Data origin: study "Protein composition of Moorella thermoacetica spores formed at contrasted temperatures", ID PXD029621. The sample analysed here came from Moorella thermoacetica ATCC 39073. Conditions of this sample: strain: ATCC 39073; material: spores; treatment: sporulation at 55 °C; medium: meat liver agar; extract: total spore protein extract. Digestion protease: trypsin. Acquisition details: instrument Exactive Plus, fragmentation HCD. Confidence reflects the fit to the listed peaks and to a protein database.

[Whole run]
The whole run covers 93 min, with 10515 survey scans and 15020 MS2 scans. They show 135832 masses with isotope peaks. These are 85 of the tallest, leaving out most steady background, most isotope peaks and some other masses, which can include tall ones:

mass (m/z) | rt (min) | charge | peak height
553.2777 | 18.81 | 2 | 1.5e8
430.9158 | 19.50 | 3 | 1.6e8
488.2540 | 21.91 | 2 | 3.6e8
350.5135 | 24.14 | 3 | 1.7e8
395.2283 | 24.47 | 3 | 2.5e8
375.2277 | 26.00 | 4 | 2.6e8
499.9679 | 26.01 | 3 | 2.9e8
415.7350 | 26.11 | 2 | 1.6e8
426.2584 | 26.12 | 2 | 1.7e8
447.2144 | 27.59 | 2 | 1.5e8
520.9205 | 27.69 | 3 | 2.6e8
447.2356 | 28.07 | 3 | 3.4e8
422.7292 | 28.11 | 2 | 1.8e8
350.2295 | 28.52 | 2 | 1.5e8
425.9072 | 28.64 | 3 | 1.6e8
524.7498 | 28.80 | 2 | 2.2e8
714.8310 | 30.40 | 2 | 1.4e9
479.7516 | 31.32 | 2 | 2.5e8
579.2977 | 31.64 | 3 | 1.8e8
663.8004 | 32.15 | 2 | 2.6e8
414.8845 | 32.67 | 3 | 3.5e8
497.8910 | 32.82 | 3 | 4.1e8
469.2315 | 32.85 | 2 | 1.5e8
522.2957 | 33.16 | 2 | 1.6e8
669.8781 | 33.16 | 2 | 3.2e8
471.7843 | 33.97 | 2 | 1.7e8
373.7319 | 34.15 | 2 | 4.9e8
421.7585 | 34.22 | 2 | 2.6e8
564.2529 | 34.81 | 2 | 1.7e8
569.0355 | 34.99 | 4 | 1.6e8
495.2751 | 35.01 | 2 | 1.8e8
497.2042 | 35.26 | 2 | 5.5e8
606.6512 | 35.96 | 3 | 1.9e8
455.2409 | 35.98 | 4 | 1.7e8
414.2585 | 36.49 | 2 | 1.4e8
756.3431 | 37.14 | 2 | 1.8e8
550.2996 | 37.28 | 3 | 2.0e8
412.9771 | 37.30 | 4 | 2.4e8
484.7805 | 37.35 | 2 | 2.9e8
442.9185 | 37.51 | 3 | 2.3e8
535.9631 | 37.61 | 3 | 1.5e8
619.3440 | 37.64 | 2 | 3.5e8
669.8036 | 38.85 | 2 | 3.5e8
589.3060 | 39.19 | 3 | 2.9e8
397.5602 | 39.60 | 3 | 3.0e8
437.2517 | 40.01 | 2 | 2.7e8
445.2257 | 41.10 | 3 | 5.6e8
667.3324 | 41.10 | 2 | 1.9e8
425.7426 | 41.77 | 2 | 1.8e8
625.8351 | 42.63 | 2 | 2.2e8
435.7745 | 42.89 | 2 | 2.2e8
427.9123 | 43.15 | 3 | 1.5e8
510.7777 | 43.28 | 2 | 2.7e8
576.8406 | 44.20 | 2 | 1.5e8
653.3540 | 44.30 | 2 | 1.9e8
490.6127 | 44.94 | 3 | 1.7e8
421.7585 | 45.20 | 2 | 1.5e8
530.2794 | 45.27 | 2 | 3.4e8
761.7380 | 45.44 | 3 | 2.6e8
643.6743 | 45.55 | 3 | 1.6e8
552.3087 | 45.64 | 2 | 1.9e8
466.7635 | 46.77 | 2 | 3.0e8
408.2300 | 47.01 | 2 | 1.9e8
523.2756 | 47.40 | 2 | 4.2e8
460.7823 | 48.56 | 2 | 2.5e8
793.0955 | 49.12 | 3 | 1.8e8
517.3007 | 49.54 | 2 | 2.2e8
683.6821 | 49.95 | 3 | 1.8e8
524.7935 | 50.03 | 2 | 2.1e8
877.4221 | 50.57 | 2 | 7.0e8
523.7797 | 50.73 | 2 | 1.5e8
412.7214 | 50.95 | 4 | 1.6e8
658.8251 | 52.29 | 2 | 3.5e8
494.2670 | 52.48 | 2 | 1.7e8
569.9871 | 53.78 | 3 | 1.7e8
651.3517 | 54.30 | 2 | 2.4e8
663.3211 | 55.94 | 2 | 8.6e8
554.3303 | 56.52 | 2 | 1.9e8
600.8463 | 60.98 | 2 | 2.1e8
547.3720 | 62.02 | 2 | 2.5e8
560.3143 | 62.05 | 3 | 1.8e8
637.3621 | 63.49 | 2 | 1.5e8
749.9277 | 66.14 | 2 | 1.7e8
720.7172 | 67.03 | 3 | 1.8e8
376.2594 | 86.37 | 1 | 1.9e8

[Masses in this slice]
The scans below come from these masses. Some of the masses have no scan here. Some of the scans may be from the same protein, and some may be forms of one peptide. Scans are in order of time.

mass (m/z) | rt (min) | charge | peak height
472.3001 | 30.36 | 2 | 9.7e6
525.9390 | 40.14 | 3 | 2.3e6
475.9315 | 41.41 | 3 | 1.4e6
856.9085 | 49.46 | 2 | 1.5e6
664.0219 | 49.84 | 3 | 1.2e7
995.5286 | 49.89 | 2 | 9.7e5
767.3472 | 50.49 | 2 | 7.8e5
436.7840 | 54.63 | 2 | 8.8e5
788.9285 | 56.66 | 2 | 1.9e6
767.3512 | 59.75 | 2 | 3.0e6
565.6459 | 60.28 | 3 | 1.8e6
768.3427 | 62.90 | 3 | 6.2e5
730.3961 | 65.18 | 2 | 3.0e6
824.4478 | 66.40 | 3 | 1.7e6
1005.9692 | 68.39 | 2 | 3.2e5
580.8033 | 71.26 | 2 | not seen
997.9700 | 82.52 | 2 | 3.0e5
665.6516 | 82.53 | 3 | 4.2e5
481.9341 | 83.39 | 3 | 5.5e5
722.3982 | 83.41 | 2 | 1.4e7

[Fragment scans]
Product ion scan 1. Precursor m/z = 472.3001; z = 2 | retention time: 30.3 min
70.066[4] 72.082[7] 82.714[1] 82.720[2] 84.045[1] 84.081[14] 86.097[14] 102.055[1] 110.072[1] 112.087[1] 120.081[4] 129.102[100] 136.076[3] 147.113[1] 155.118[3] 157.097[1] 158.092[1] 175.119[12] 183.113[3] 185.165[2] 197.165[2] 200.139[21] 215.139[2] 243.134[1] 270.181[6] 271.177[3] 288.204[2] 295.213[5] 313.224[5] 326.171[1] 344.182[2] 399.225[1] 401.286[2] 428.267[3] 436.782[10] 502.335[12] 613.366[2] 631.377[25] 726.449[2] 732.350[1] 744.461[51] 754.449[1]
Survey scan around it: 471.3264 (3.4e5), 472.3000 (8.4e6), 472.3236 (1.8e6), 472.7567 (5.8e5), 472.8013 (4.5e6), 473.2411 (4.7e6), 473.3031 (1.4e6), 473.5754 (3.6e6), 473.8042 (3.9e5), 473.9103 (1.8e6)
Annotated peaks: 175.12 y1 +R; 288.20 y2 +I; 401.29 y3 +I; 502.34 y4 +T; 631.38 y5 +E; 744.46 y6 +L; 436.78 y7(2+) +K; 200.14 b2 +AK; 313.22 b3 +L; 158.09 y1-NH3; 271.18 y2-NH3; 613.37 y5-H2O; 726.45 y6-H2O; 428.27 y7-NH3(2+); 183.11 b2-NH3; 295.21 b3-H2O; 215.14 TI internal; 243.13 LE internal; 326.17 LET-H2O internal; 344.18 LET internal; 84.05 E-H2O immonium; 84.08 K-NH3 immonium; 86.10 L/I immonium; 102.06 E immonium; 112.09 R-NH3 immonium
Putative IDs:
1. AKLETIIR 0.99
Protein: UbiE/COQ5 methyltransferase (Moth_1443, Q2RII5)

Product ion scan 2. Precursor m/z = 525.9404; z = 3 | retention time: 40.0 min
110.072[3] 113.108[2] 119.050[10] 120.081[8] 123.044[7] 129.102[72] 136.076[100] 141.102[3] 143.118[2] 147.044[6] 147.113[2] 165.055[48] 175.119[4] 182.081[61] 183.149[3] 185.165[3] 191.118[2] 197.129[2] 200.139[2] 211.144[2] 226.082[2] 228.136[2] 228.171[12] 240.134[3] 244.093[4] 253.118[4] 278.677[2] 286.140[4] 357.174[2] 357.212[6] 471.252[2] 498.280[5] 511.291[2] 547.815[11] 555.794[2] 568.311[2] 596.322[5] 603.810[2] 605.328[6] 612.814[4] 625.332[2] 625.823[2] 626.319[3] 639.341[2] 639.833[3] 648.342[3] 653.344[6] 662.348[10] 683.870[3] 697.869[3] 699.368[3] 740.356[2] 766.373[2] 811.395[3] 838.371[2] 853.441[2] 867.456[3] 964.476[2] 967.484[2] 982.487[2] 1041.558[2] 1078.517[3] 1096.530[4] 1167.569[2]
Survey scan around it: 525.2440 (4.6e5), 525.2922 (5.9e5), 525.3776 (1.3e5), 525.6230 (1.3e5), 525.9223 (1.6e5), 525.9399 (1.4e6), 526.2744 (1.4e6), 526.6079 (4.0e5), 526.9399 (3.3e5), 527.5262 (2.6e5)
Annotated peaks: none
Putative IDs: no confident match

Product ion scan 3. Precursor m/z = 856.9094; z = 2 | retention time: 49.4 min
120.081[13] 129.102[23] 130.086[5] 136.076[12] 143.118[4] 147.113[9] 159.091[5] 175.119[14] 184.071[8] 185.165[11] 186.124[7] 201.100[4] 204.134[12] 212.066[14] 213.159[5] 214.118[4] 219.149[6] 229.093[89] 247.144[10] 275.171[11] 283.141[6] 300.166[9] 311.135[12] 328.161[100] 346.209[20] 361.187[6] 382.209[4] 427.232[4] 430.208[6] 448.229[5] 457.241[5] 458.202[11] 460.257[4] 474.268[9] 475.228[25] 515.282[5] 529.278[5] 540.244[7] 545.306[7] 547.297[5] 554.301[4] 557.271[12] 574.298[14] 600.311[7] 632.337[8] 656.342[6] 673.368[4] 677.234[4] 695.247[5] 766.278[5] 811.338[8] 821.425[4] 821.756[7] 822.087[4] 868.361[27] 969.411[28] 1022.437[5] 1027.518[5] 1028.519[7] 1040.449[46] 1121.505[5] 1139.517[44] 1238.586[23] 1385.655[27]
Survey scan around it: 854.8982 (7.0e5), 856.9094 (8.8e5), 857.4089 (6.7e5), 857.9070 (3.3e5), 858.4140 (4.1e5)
Annotated peaks: none
Putative IDs: unassigned

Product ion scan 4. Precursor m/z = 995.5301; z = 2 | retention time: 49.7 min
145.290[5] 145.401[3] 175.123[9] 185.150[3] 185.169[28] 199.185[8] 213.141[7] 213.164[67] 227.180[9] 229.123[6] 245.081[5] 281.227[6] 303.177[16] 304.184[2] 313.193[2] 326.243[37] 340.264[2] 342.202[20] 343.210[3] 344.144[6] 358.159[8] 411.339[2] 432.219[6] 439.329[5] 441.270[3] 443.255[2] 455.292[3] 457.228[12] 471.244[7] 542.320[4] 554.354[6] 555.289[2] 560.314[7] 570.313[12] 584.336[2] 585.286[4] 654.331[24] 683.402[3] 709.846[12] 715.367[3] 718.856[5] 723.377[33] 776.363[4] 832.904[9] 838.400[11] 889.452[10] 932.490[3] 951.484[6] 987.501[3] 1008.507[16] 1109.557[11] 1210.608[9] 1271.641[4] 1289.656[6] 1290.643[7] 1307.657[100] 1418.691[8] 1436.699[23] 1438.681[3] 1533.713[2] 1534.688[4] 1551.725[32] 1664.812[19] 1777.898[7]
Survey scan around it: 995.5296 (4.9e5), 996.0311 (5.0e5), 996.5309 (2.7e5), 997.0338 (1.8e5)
Annotated peaks: 303.18 y2 +QR; 432.22 y3 +E; 560.31 y4 +K; 723.38 y5 +Y; 838.40 y6 +D; 951.48 y7 +L; 1008.51 y8 +G; 1109.56 y9 +T; 555.29 y9(2+); 1210.61 y10 +T; 1307.66 y11 +P; 654.33 y11(2+); 1436.70 y12 +E; 718.86 y12(2+); 1551.73 y13 +D; 776.36 y13(2+); 1664.81 y14 +L; 832.90 y14(2+); 1777.90 y15 +I; 889.45 y15(2+); 326.24 b3 +VII; 439.33 b4 +L; 554.35 b5 +D; 683.40 b6 +E; 1289.66 y11-H2O; 1290.64 y11-NH3; 1418.69 y12-H2O; 709.85 y12-H2O(2+); 1533.71 y13-H2O; 1534.69 y13-NH3; 342.20 ILD internal; 358.16 LDE internal; 471.24 ILDE internal; 585.29 PTTGLD internal
Putative IDs:
1. VIILDEPTTGLDYKEQR 0.99
Protein: ABC transporter related protein (Moth_0707, Q2RKL4)

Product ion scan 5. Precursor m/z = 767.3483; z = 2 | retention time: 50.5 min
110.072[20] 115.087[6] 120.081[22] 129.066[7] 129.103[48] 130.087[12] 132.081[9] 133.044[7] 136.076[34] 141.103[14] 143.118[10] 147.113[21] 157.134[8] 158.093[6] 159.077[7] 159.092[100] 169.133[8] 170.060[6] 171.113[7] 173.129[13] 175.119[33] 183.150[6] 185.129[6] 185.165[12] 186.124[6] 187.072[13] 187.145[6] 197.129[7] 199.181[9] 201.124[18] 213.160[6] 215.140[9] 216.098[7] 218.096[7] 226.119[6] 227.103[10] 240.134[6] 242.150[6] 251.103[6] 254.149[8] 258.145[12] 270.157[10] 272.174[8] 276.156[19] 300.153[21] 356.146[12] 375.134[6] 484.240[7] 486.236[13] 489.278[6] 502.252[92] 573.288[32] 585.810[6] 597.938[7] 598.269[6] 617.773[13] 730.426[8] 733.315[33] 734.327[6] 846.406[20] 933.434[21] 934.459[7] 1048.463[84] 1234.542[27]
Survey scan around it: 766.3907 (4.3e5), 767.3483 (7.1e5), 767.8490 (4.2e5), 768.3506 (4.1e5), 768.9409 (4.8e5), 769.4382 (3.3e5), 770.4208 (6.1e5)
Annotated peaks: 147.11 y1 +K; 276.16 y2 +E; 502.25 y4 +PE; 573.29 y5 +A; 733.32 y6 +C[+57.0215]; 846.41 y7 +L; 933.43 y8 +S; 1048.46 y9 +D; 1234.54 y10 +W; 617.77 y10(2+); 187.07 b2 +AD; 300.15 b3 +I; 486.24 b4 +W; 129.10 y1-H2O; 130.09 y1-NH3; 258.15 y2-H2O; 484.24 y4-H2O; 159.08 a2; 173.13 SL-CO internal; 201.12 SL internal; 227.10 PE internal; 356.15 PEE internal; 133.04 C(cam) immonium; 159.09 W immonium
Putative IDs:
1. ADIWDSLC[+57.0215]APEEK 0.99
Protein: UbiE/COQ5 methyltransferase (Moth_1443, Q2RII5)

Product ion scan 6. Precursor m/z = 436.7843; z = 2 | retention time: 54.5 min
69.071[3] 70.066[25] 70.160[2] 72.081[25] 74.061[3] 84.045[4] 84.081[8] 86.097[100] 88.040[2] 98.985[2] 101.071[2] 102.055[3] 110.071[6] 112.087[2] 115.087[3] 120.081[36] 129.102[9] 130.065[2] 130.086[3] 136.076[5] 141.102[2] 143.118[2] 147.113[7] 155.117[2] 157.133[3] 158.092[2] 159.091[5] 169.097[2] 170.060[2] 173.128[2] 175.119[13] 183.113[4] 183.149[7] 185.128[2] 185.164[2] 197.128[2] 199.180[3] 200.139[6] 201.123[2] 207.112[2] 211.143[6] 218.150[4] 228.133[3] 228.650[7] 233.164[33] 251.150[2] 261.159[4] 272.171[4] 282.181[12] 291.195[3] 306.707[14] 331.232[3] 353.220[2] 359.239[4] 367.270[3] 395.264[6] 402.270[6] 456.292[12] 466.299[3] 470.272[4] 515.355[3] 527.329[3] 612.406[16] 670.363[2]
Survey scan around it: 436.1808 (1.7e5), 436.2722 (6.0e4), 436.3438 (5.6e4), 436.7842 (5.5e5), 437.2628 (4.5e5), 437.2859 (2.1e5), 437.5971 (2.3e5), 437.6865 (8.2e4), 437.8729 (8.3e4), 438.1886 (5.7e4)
Annotated peaks: 147.11 y1 +K; 218.15 y2 +A; 331.23 y3 +L; 402.27 y4 +A; 515.36 y5 +L; 612.41 y6 +P; 306.71 y6(2+); 261.16 b2 +FI; 129.10 y1-H2O; 130.09 y1-NH3; 200.14 y2-H2O; 201.12 y2-NH3; 233.16 a2; 157.13 LA-CO internal; 183.15 IP-CO internal; 185.13 LA internal; 211.14 IP internal; 282.18 PLA internal; 395.26 IPLA internal; 466.30 PLALA internal; 70.07 P immonium; 84.08 K-NH3 immonium; 86.10 L/I immonium; 120.08 F immonium
Putative IDs:
1. FIPLALAK 0.99
Protein: O-antigen polymerase (Moth_1253, Q2RJ22)
Apparently also in the isolation window: WIRDVLAPALR, charge 3, m/z 437.26; its peaks: 175.12 y1; 359.24 y3; 456.29 y4; 527.33 y5; 670.36 b5

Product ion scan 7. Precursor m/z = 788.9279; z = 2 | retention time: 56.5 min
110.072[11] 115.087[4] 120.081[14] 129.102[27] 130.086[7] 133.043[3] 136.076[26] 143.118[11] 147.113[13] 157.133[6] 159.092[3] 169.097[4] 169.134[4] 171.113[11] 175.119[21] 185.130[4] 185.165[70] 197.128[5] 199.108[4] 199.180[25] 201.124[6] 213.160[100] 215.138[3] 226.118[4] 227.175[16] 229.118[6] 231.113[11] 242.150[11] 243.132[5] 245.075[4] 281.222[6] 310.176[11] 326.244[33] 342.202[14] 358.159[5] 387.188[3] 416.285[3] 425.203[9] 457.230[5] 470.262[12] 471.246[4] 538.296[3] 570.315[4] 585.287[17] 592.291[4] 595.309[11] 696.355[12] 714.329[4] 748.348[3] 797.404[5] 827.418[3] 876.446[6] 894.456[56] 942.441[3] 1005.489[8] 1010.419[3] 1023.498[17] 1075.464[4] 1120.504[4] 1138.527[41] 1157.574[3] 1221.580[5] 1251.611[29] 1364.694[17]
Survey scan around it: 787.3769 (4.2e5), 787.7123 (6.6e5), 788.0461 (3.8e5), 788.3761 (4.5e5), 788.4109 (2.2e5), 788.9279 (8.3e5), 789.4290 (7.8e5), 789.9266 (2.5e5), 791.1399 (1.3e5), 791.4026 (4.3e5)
Relative to scan 4, this peptide measures about 413.20 Da lighter. The peaks in common include that scan's b3. Shifted by that mass: that scan's y4 to 147.11 (y1 here), y5 to 310.18 (y2 here), y6 to 425.20 (y3 here), y8 to 595.31 (y5 here), y9 to 696.36 (y6 here).
Annotated peaks: 147.11 y1 +K; 310.18 y2 +Y; 425.20 y3 +D; 595.31 y5 +GL; 696.36 y6 +T; 797.40 y7 +T; 894.46 y8 +P; 1023.50 y9 +E; 1138.53 y10 +D; 1251.61 y11 +L; 1364.69 y12 +I; 213.16 b2 +VI; 326.24 b3 +I; 129.10 y1-H2O; 130.09 y1-NH3; 876.45 y8-H2O; 1005.49 y9-H2O; 185.17 a2; 143.12 GL-CO internal; 171.11 GL internal; 199.11 PT internal; 199.18 II-CO internal; 201.12 LD-CO internal; 227.18 II internal; 229.12 LD internal; 245.08 DE internal; 342.20 ILD internal; 358.16 LDE internal; 387.19 TGLD internal; 470.26 PTTGL internal; 471.25 ILDE internal; 585.29 PTTGLD internal; 136.08 Y immonium
Putative IDs:
1. VIILDEPTTGLDYK 0.99
Protein: ABC transporter related protein (Moth_0707, Q2RKL4)

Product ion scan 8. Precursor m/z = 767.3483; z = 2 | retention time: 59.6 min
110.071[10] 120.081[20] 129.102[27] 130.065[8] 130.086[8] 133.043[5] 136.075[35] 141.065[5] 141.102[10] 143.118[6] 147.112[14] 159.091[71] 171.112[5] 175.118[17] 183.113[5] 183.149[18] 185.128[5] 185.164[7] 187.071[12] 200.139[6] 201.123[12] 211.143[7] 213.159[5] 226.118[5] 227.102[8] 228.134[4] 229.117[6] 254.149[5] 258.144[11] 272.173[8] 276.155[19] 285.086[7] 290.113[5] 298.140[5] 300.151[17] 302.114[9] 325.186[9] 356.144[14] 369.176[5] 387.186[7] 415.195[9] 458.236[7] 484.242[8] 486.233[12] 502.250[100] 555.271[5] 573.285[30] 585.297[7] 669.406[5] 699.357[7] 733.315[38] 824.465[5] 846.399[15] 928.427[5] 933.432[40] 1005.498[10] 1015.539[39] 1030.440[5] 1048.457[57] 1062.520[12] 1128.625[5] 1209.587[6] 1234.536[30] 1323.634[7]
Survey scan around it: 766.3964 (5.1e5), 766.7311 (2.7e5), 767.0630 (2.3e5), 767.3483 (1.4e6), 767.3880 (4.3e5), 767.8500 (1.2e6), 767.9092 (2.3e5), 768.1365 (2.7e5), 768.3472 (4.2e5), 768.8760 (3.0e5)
The same precursor as scan 5, but 9 min later. Recurring here: that scan's y2, y4, y5, y6, y7, y8, y9 and y10.
Annotated peaks: 147.11 y1 +K; 276.16 y2 +E; 502.25 y4 +PE; 573.29 y5 +A; 733.32 y6 +C[+57.0215]; 846.40 y7 +L; 933.43 y8 +S; 1048.46 y9 +D; 1234.54 y10 +W; 187.07 b2 +AD; 300.15 b3 +I; 486.23 b4 +W; 129.10 y1-H2O; 130.09 y1-NH3; 258.14 y2-H2O; 387.19 y3-H2O; 484.24 y4-H2O; 555.27 y5-H2O; 1030.44 y9-H2O; 458.24 a4; 183.11 SL-H2O internal; 201.12 SL internal; 227.10 PE internal; 229.12 DI internal; 298.14 APE internal; 302.11 WD internal; 356.14 PEE internal; 415.20 DIW internal; 133.04 C(cam) immonium; 159.09 W immonium
Putative IDs:
1. ADIWDSLC[+57.0215]APEEK 0.99
Protein: UbiE/COQ5 methyltransferase (Moth_1443, Q2RII5)

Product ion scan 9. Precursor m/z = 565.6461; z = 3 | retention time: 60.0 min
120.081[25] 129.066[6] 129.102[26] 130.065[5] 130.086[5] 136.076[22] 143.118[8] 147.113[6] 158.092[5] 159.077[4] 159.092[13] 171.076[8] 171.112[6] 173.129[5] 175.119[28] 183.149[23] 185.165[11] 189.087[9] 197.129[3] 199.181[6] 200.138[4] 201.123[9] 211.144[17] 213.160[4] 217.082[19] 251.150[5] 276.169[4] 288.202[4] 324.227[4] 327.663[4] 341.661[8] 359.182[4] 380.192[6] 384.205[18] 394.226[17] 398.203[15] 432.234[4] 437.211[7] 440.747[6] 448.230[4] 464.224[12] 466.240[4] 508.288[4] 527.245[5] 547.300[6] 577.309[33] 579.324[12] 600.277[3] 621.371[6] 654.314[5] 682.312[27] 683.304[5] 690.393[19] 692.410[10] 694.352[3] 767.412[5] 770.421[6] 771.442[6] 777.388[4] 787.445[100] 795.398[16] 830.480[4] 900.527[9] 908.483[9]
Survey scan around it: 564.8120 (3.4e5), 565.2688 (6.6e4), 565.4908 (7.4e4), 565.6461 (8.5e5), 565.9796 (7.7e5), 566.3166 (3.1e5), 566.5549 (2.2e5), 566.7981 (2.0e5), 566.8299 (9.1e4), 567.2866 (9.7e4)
Annotated peaks: none
Putative IDs: unknown

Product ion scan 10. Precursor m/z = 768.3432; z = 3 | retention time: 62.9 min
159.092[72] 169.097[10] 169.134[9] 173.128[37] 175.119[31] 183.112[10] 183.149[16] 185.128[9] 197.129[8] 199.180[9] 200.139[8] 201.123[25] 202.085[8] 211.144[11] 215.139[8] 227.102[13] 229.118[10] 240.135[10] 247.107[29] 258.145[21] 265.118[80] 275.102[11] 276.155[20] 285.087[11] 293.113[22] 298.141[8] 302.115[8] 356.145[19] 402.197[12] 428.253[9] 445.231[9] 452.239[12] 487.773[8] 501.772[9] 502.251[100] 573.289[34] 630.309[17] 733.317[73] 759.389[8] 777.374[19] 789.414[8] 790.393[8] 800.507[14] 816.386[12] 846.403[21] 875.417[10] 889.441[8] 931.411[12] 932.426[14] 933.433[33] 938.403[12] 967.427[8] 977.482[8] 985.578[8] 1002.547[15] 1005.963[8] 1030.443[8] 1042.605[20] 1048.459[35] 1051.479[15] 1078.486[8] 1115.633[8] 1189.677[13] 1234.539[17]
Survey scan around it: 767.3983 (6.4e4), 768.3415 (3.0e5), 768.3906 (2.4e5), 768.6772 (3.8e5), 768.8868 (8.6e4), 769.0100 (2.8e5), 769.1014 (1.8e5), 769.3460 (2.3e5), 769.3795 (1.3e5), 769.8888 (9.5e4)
Against scan 5, this peptide measures about 769.33 Da heavier. Recurring here: that scan's y2, y4, y5, y6, y7, y8, y9 and y10.
Annotated peaks: 276.16 y2 +EK; 502.25 y4 +PE; 573.29 y5 +A; 733.32 y6 +C[+57.0215]; 846.40 y7 +L; 933.43 y8 +S; 1048.46 y9 +D; 1234.54 y10 +W; 932.43 y16(2+); 1005.96 y17(2+) +F; 293.11 b2 +EY; 258.15 y2-H2O; 1030.44 y9-H2O; 1078.49 y18-H2O(2+); 275.10 b2-H2O; 1051.48 b9-H2O; 265.12 a2; 169.10 AP internal; 173.13 SL-CO internal; 183.11 SL-H2O internal; 200.14 KA internal; 201.12 SL internal; 227.10 PE internal; 229.12 DI internal; 298.14 APE internal; 302.12 WD internal; 356.15 PEE internal; 402.20 N[+0.9840]SKA internal; 428.25 KADI internal; 159.09 W immonium
Putative IDs:
1. EYFN[+0.9840]SKADIWDSLC[+57.0215]APEEK 0.85
Protein: UbiE/COQ5 methyltransferase (Moth_1443, Q2RII5)

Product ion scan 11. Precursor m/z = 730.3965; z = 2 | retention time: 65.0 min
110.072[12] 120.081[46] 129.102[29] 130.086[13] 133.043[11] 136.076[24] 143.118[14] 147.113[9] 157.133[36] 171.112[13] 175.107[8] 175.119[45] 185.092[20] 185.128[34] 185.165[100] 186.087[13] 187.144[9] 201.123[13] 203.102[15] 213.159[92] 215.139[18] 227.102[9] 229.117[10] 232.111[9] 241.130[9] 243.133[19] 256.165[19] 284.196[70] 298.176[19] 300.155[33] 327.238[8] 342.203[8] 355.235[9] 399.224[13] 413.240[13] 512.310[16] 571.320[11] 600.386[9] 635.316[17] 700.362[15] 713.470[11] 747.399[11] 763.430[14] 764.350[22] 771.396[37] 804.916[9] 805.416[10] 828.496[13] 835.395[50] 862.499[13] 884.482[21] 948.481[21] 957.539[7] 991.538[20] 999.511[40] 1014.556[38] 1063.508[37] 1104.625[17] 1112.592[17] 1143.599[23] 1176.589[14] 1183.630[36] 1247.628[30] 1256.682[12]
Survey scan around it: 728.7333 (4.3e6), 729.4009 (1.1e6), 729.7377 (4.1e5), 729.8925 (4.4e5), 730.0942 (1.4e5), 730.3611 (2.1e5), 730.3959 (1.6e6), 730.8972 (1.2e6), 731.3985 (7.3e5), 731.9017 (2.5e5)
Annotated peaks: 175.12 y1 +R; 635.32 y5; 835.40 y7 +AE; 948.48 y8 +I; 1063.51 y9 +D; 1176.59 y10 +L; 1247.63 y11 +A; 213.16 b2 +IV; 284.20 b3 +A; 512.31 b5 +LD; 571.32 y5-CH4SO; 700.36 y6-CH4SO; 771.40 y7-CH4SO; 884.48 y8-CH4SO; 999.51 y9-CH4SO; 1112.59 y10-CH4SO; 1183.63 y11-CH4SO; 185.17 a2; 300.16 ALD internal; 342.20 LDI internal; 399.22 VALD internal; 413.24 ALDI internal
Putative IDs:
1. IVALDIAEAM[+15.9949]LER 0.99
Protein: UbiE/COQ5 methyltransferase (Moth_1443, Q2RII5)

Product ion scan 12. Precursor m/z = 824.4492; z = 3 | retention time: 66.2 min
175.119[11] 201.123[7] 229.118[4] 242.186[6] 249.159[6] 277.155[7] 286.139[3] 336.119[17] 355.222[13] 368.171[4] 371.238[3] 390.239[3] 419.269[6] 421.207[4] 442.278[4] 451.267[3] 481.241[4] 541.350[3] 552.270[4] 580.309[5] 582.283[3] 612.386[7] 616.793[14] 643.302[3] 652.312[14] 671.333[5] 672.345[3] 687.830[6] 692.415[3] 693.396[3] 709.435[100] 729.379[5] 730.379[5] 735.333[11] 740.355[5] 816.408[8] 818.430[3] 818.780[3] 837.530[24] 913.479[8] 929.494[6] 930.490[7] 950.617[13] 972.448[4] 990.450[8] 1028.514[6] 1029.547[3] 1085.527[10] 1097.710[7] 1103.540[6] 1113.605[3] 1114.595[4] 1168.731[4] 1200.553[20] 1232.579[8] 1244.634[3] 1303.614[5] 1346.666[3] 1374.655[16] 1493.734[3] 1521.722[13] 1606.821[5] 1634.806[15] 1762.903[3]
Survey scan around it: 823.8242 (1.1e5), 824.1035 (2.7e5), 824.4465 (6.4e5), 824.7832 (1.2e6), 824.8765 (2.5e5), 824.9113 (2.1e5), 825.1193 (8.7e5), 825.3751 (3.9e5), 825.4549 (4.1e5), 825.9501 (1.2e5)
Annotated peaks: 175.12 y1 +R; 612.39 y5; 709.44 y6 +P; 355.22 y6(2+); 837.53 y7 +K; 419.27 y7(2+); 950.62 y8 +L; 229.12 b2 +EV; 990.45 b8; 1103.54 b9 +L; 552.27 b9(2+); 1232.58 b10 +E; 616.79 b10(2+); 1303.61 b11 +A; 652.31 b11(2+); 1374.66 b12 +A; 687.83 b12(2+); 1521.72 b13 +F; 1634.81 b14 +L; 1762.90 b15 +K; 692.42 y6-NH3; 1113.61 y19-NH3(2+); 972.45 b8-H2O; 1085.53 b9-H2O; 643.30 b11-H2O(2+); 201.12 a2; 1346.67 a12; 1493.73 a13; 1606.82 a14; 818.78 prec-NH3(3+); 242.19 LK internal; 451.27 KPPQ internal
Putative IDs:
1. EVFAREEELEAAFLKPPQIVR 0.99
Protein: ABC transporter related protein (Moth_0707, Q2RKL4)

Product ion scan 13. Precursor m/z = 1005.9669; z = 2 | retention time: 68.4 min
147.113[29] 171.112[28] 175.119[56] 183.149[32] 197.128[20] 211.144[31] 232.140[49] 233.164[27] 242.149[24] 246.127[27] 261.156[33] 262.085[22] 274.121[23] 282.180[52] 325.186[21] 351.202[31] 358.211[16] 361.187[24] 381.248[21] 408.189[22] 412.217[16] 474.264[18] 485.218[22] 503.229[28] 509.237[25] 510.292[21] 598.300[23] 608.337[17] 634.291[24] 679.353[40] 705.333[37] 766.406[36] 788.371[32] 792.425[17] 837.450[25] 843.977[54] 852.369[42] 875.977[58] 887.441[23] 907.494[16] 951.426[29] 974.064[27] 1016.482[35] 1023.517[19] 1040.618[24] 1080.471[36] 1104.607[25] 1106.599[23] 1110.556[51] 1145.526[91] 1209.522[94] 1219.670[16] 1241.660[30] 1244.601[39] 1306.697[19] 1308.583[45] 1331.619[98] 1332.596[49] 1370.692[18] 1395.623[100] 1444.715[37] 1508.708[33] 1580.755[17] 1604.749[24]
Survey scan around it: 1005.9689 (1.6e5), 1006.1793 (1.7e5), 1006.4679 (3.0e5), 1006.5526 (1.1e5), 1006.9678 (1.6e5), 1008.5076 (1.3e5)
Annotated peaks: 175.12 y1 +R; 232.14 y2 +G; 361.19 y3 +E; 474.26 y4 +L; 634.29 y5 +C[+57.0215]; 705.33 y6 +A; 852.37 y7 +M[+15.9949]; 951.43 y8 +V; 1080.47 y9 +E; 1209.52 y10 +E; 1308.58 y11 +V; 1395.62 y12 +S; 1508.71 y13 +L; 171.11 b2 +LG; 242.15 b3 +A; 503.23 b5 +TC[+57.0215]; 788.37 y7-CH4SO; 887.44 y8-CH4SO; 1016.48 y9-CH4SO; 1145.53 y10-CH4SO; 1331.62 y12-CH4SO; 1444.72 y13-CH4SO; 325.19 b4-H2O; 485.22 b5-H2O; 598.30 b6-H2O
Putative IDs:
1. LGATC[+57.0215]LSVEEVM[+15.9949]AC[+57.0215]LEGR 0.99
Protein: ABC transporter related protein (Moth_0707, Q2RKL4)
Apparently also in the isolation window: LFPLAVEHGAALIGLTM[+15.9949]NK, charge 2, m/z 1006.06; its peaks: 147.11 y1; 261.16 y2; 358.21 b3; 408.19 y3; 509.24 y4; 792.43 y7; 1104.61 y11; 1106.60 b11; 1241.66 y12

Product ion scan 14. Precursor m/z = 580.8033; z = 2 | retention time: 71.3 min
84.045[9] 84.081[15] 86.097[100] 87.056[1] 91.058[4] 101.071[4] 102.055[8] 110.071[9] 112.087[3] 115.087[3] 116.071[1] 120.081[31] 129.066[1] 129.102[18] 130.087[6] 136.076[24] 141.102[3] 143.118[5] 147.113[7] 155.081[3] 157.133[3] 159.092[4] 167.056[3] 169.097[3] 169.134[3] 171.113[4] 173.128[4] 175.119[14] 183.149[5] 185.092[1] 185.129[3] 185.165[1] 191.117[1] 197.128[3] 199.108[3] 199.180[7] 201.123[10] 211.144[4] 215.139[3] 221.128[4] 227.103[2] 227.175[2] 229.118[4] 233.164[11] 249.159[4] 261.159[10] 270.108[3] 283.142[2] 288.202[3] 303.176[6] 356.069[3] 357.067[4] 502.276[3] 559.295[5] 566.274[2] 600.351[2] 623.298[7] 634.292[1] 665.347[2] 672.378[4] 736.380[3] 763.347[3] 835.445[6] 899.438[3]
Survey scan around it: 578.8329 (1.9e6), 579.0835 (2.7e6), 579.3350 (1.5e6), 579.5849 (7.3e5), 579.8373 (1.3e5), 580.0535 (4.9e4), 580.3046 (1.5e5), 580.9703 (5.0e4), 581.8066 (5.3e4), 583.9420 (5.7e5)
Annotated peaks: none
Putative IDs: not identified

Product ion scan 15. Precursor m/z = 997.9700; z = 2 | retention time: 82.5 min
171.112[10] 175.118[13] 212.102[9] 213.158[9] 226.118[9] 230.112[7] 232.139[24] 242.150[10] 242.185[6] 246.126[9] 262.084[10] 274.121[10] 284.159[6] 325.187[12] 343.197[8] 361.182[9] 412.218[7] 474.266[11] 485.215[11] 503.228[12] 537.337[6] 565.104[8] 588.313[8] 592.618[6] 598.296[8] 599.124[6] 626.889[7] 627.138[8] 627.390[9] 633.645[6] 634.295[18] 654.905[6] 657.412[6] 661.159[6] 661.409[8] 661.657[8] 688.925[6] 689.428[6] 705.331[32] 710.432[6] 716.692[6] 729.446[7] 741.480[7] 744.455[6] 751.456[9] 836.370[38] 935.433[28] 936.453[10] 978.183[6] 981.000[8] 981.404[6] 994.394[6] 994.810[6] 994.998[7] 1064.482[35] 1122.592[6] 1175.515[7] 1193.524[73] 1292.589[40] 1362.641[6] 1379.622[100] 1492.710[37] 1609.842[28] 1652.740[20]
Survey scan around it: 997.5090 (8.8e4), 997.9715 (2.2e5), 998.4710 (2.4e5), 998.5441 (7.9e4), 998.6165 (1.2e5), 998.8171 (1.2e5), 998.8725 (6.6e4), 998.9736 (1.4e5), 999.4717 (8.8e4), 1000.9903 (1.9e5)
Relative to scan 13, the neutral mass is about 15.99 Da lighter. Recurring here: that scan's b3, b5, y1, y2, y3, y4, y5 and y6. Moved by the same mass: scan 13's y7 to 836.37, y8 to 935.43, y9 to 1064.48, y10 to 1193.52, y11 to 1292.59.
Annotated peaks: 175.12 y1 +R; 232.14 y2 +G; 361.18 y3 +E; 474.27 y4 +L; 634.30 y5 +C[+57.0215]; 705.33 y6 +A; 836.37 y7 +M; 935.43 y8 +V; 1064.48 y9 +E; 1193.52 y10 +E; 1292.59 y11 +V; 1379.62 y12 +S; 1492.71 y13 +L; 1652.74 y14 +C[+57.0215]; 171.11 b2 +LG; 242.15 b3 +A; 343.20 b4 +T; 503.23 b5 +C[+57.0215]; 1175.52 y10-H2O; 325.19 b4-H2O; 485.22 b5-H2O; 598.30 b6-H2O; 212.10 GAT-H2O internal; 230.11 GAT internal; 246.13 C[+57.0215]L-CO internal; 262.08 TC[+57.0215] internal; 274.12 C[+57.0215]L internal
Putative IDs:
1. LGATC[+57.0215]LSVEEVMAC[+57.0215]LEGR 0.99
Protein: ABC transporter related protein (Moth_0707, Q2RKL4)

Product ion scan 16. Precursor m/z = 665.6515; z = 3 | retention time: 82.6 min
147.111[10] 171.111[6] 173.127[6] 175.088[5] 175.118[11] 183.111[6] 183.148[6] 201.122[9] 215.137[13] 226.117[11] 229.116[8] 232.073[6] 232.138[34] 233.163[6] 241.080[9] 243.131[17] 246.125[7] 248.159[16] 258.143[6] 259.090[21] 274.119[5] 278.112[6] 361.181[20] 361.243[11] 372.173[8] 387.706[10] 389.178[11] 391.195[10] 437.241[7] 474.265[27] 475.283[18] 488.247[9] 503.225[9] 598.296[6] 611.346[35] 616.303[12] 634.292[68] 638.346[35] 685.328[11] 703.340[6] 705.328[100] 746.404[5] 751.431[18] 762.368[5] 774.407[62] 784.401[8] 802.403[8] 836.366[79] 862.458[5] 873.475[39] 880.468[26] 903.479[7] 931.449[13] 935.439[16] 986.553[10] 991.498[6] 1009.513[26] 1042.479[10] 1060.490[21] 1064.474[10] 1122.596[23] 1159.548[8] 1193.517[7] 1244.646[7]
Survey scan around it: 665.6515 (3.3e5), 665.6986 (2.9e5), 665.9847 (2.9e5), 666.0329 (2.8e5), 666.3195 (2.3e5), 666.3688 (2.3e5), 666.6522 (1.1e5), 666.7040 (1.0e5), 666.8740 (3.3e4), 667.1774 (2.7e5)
The same neutral mass as scan 15, in a different charge state and at about the same time. Shared peaks include scan 15's y3, y4, y5, y6, y7, y8, y9 and y10.
Annotated peaks: 175.12 y1 +R; 232.14 y2 +G; 361.18 y3 +E; 474.27 y4 +L; 634.29 y5 +C[+57.0215]; 705.33 y6 +A; 836.37 y7 +M; 935.44 y8 +V; 1064.47 y9 +E; 1193.52 y10 +E; 171.11 b2 +LG; 503.23 b5 +ATC[+57.0215]; 616.30 b6 +L; 703.34 b7 +S; 802.40 b8 +V; 931.45 b9 +E; 1060.49 b10 +E; 1159.55 b11 +V; 598.30 b6-H2O; 685.33 b7-H2O; 784.40 b8-H2O; 1042.48 b10-H2O; 173.13 LS-CO internal; 183.11 LS-H2O internal; 201.12 LS internal; 215.14 LE-CO internal; 229.12 VE internal; 232.07 AC[+57.0215] internal; 241.08 EE-H2O internal; 243.13 LE internal; 246.13 C[+57.0215]L-CO internal; 259.09 EE internal; 274.12 C[+57.0215]L internal
Putative IDs:
1. LGATC[+57.0215]LSVEEVMAC[+57.0215]LEGR 0.99
Protein: ABC transporter related protein (Moth_0707, Q2RKL4)
Apparently also in the isolation window: SGLKPQYVLEELYNLTK, charge 3, m/z 665.70; its peaks: 147.11 y1; 248.16 y2; 258.14 b3; 361.24 y3; 475.28 y4; 611.35 b6; 638.35 y5; 751.43 y6; 774.41 b7; 873.48 b8; 880.47 y7; 986.55 b9; 1009.51 y8; 1122.60 y9; 1244.65 b11

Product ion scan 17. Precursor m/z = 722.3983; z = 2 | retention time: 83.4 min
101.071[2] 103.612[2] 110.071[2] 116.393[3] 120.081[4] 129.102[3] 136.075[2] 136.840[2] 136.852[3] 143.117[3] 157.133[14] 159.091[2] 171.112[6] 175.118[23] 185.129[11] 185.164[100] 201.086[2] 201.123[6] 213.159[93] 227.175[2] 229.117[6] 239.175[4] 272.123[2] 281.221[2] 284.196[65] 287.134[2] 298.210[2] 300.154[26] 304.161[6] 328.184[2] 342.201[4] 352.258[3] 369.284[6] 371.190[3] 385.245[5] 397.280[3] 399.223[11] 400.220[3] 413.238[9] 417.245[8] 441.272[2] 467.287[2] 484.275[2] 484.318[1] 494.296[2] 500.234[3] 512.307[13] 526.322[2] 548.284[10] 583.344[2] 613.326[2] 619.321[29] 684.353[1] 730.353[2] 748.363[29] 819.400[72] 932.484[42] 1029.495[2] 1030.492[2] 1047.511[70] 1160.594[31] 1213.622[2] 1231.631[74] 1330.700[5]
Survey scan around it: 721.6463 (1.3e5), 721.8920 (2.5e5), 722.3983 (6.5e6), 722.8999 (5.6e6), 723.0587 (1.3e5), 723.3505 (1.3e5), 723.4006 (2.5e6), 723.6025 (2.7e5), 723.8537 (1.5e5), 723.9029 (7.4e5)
Relative to scan 11, this peptide measures about 16.00 Da lighter. The peaks in common include scan 11's b2, b3, b5 and y1. Shifted by that mass: that scan's y5 to 619.32, y7 to 819.40, y8 to 932.48, y9 to 1047.51, y10 to 1160.59.
Annotated peaks: 175.12 y1 +R; 304.16 y2 +E; 417.25 y3 +L; 548.28 y4 +M; 619.32 y5 +A; 748.36 y6 +E; 819.40 y7 +A; 932.48 y8 +I; 1047.51 y9 +D; 1160.59 y10 +L; 1231.63 y11 +A; 1330.70 y12 +V; 213.16 b2 +IV; 284.20 b3 +A; 397.28 b4 +L; 512.31 b5 +D; 287.13 y2-NH3; 400.22 y3-NH3; 730.35 y6-H2O; 1029.50 y9-H2O; 1030.49 y9-NH3; 1213.62 y11-H2O; 494.30 b5-H2O; 185.16 a2; 369.28 a4; 143.12 VA-CO internal; 157.13 AL-CO internal; 171.11 VA internal; 185.13 AL internal; 201.09 AE internal; 201.12 LD-CO internal; 229.12 LD internal; 272.12 AEA internal; 300.15 ALD internal; 342.20 LDI internal; 399.22 VALD internal; 413.24 ALDI internal
Putative IDs:
1. IVALDIAEAMLER 0.99
Protein: UbiE/COQ5 methyltransferase (Moth_1443, Q2RII5)

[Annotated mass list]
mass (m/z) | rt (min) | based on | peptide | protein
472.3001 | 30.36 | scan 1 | AKLETIIR | UbiE/COQ5 methyltransferase (Q2RII5)
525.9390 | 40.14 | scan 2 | unlabelled | -
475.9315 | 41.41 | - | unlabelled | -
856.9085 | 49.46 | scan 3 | unlabelled | -
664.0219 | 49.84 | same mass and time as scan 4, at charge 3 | VIILDEPTTGLDYKEQR | ABC transporter related protein (Q2RKL4)
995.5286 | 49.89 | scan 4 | VIILDEPTTGLDYKEQR | ABC transporter related protein (Q2RKL4)
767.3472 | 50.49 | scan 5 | ADIWDSLC[+57.0215]APEEK | UbiE/COQ5 methyltransferase (Q2RII5)
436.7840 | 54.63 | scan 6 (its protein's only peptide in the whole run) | FIPLALAK | O-antigen polymerase (Q2RJ22) (rests on one peptide)
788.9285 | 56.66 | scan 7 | VIILDEPTTGLDYK | ABC transporter related protein (Q2RKL4)
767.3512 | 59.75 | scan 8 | ADIWDSLC[+57.0215]APEEK | UbiE/COQ5 methyltransferase (Q2RII5)
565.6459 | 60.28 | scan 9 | unlabelled | -
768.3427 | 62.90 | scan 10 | EYFN[+0.9840]SKADIWDSLC[+57.0215]APEEK | UbiE/COQ5 methyltransferase (Q2RII5)
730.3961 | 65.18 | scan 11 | IVALDIAEAM[+15.9949]LER | UbiE/COQ5 methyltransferase (Q2RII5)
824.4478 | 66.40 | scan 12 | EVFAREEELEAAFLKPPQIVR | ABC transporter related protein (Q2RKL4)
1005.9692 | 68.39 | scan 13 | LGATC[+57.0215]LSVEEVM[+15.9949]AC[+57.0215]LEGR | ABC transporter related protein (Q2RKL4)
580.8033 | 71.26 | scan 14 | unlabelled | -
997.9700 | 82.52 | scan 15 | LGATC[+57.0215]LSVEEVMAC[+57.0215]LEGR | ABC transporter related protein (Q2RKL4)
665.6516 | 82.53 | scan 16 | LGATC[+57.0215]LSVEEVMAC[+57.0215]LEGR | ABC transporter related protein (Q2RKL4)
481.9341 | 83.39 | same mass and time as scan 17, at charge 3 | IVALDIAEAMLER | UbiE/COQ5 methyltransferase (Q2RII5)
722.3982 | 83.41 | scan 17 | IVALDIAEAMLER | UbiE/COQ5 methyltransferase (Q2RII5)

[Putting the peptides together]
- Scans 1, 5, 8, 10, 11 and 17: 4 peptides of UbiE/COQ5 methyltransferase (Moth_1443, Q2RII5). These scans cover residues 6-32 and 66-78 of its 201 residues.
- Scans 4, 7, 12, 13, 15 and 16: 4 peptides of ABC transporter related protein (Moth_0707, Q2RKL4). These scans cover residues 456-472, 521-541 and 546-563 of its 568 residues.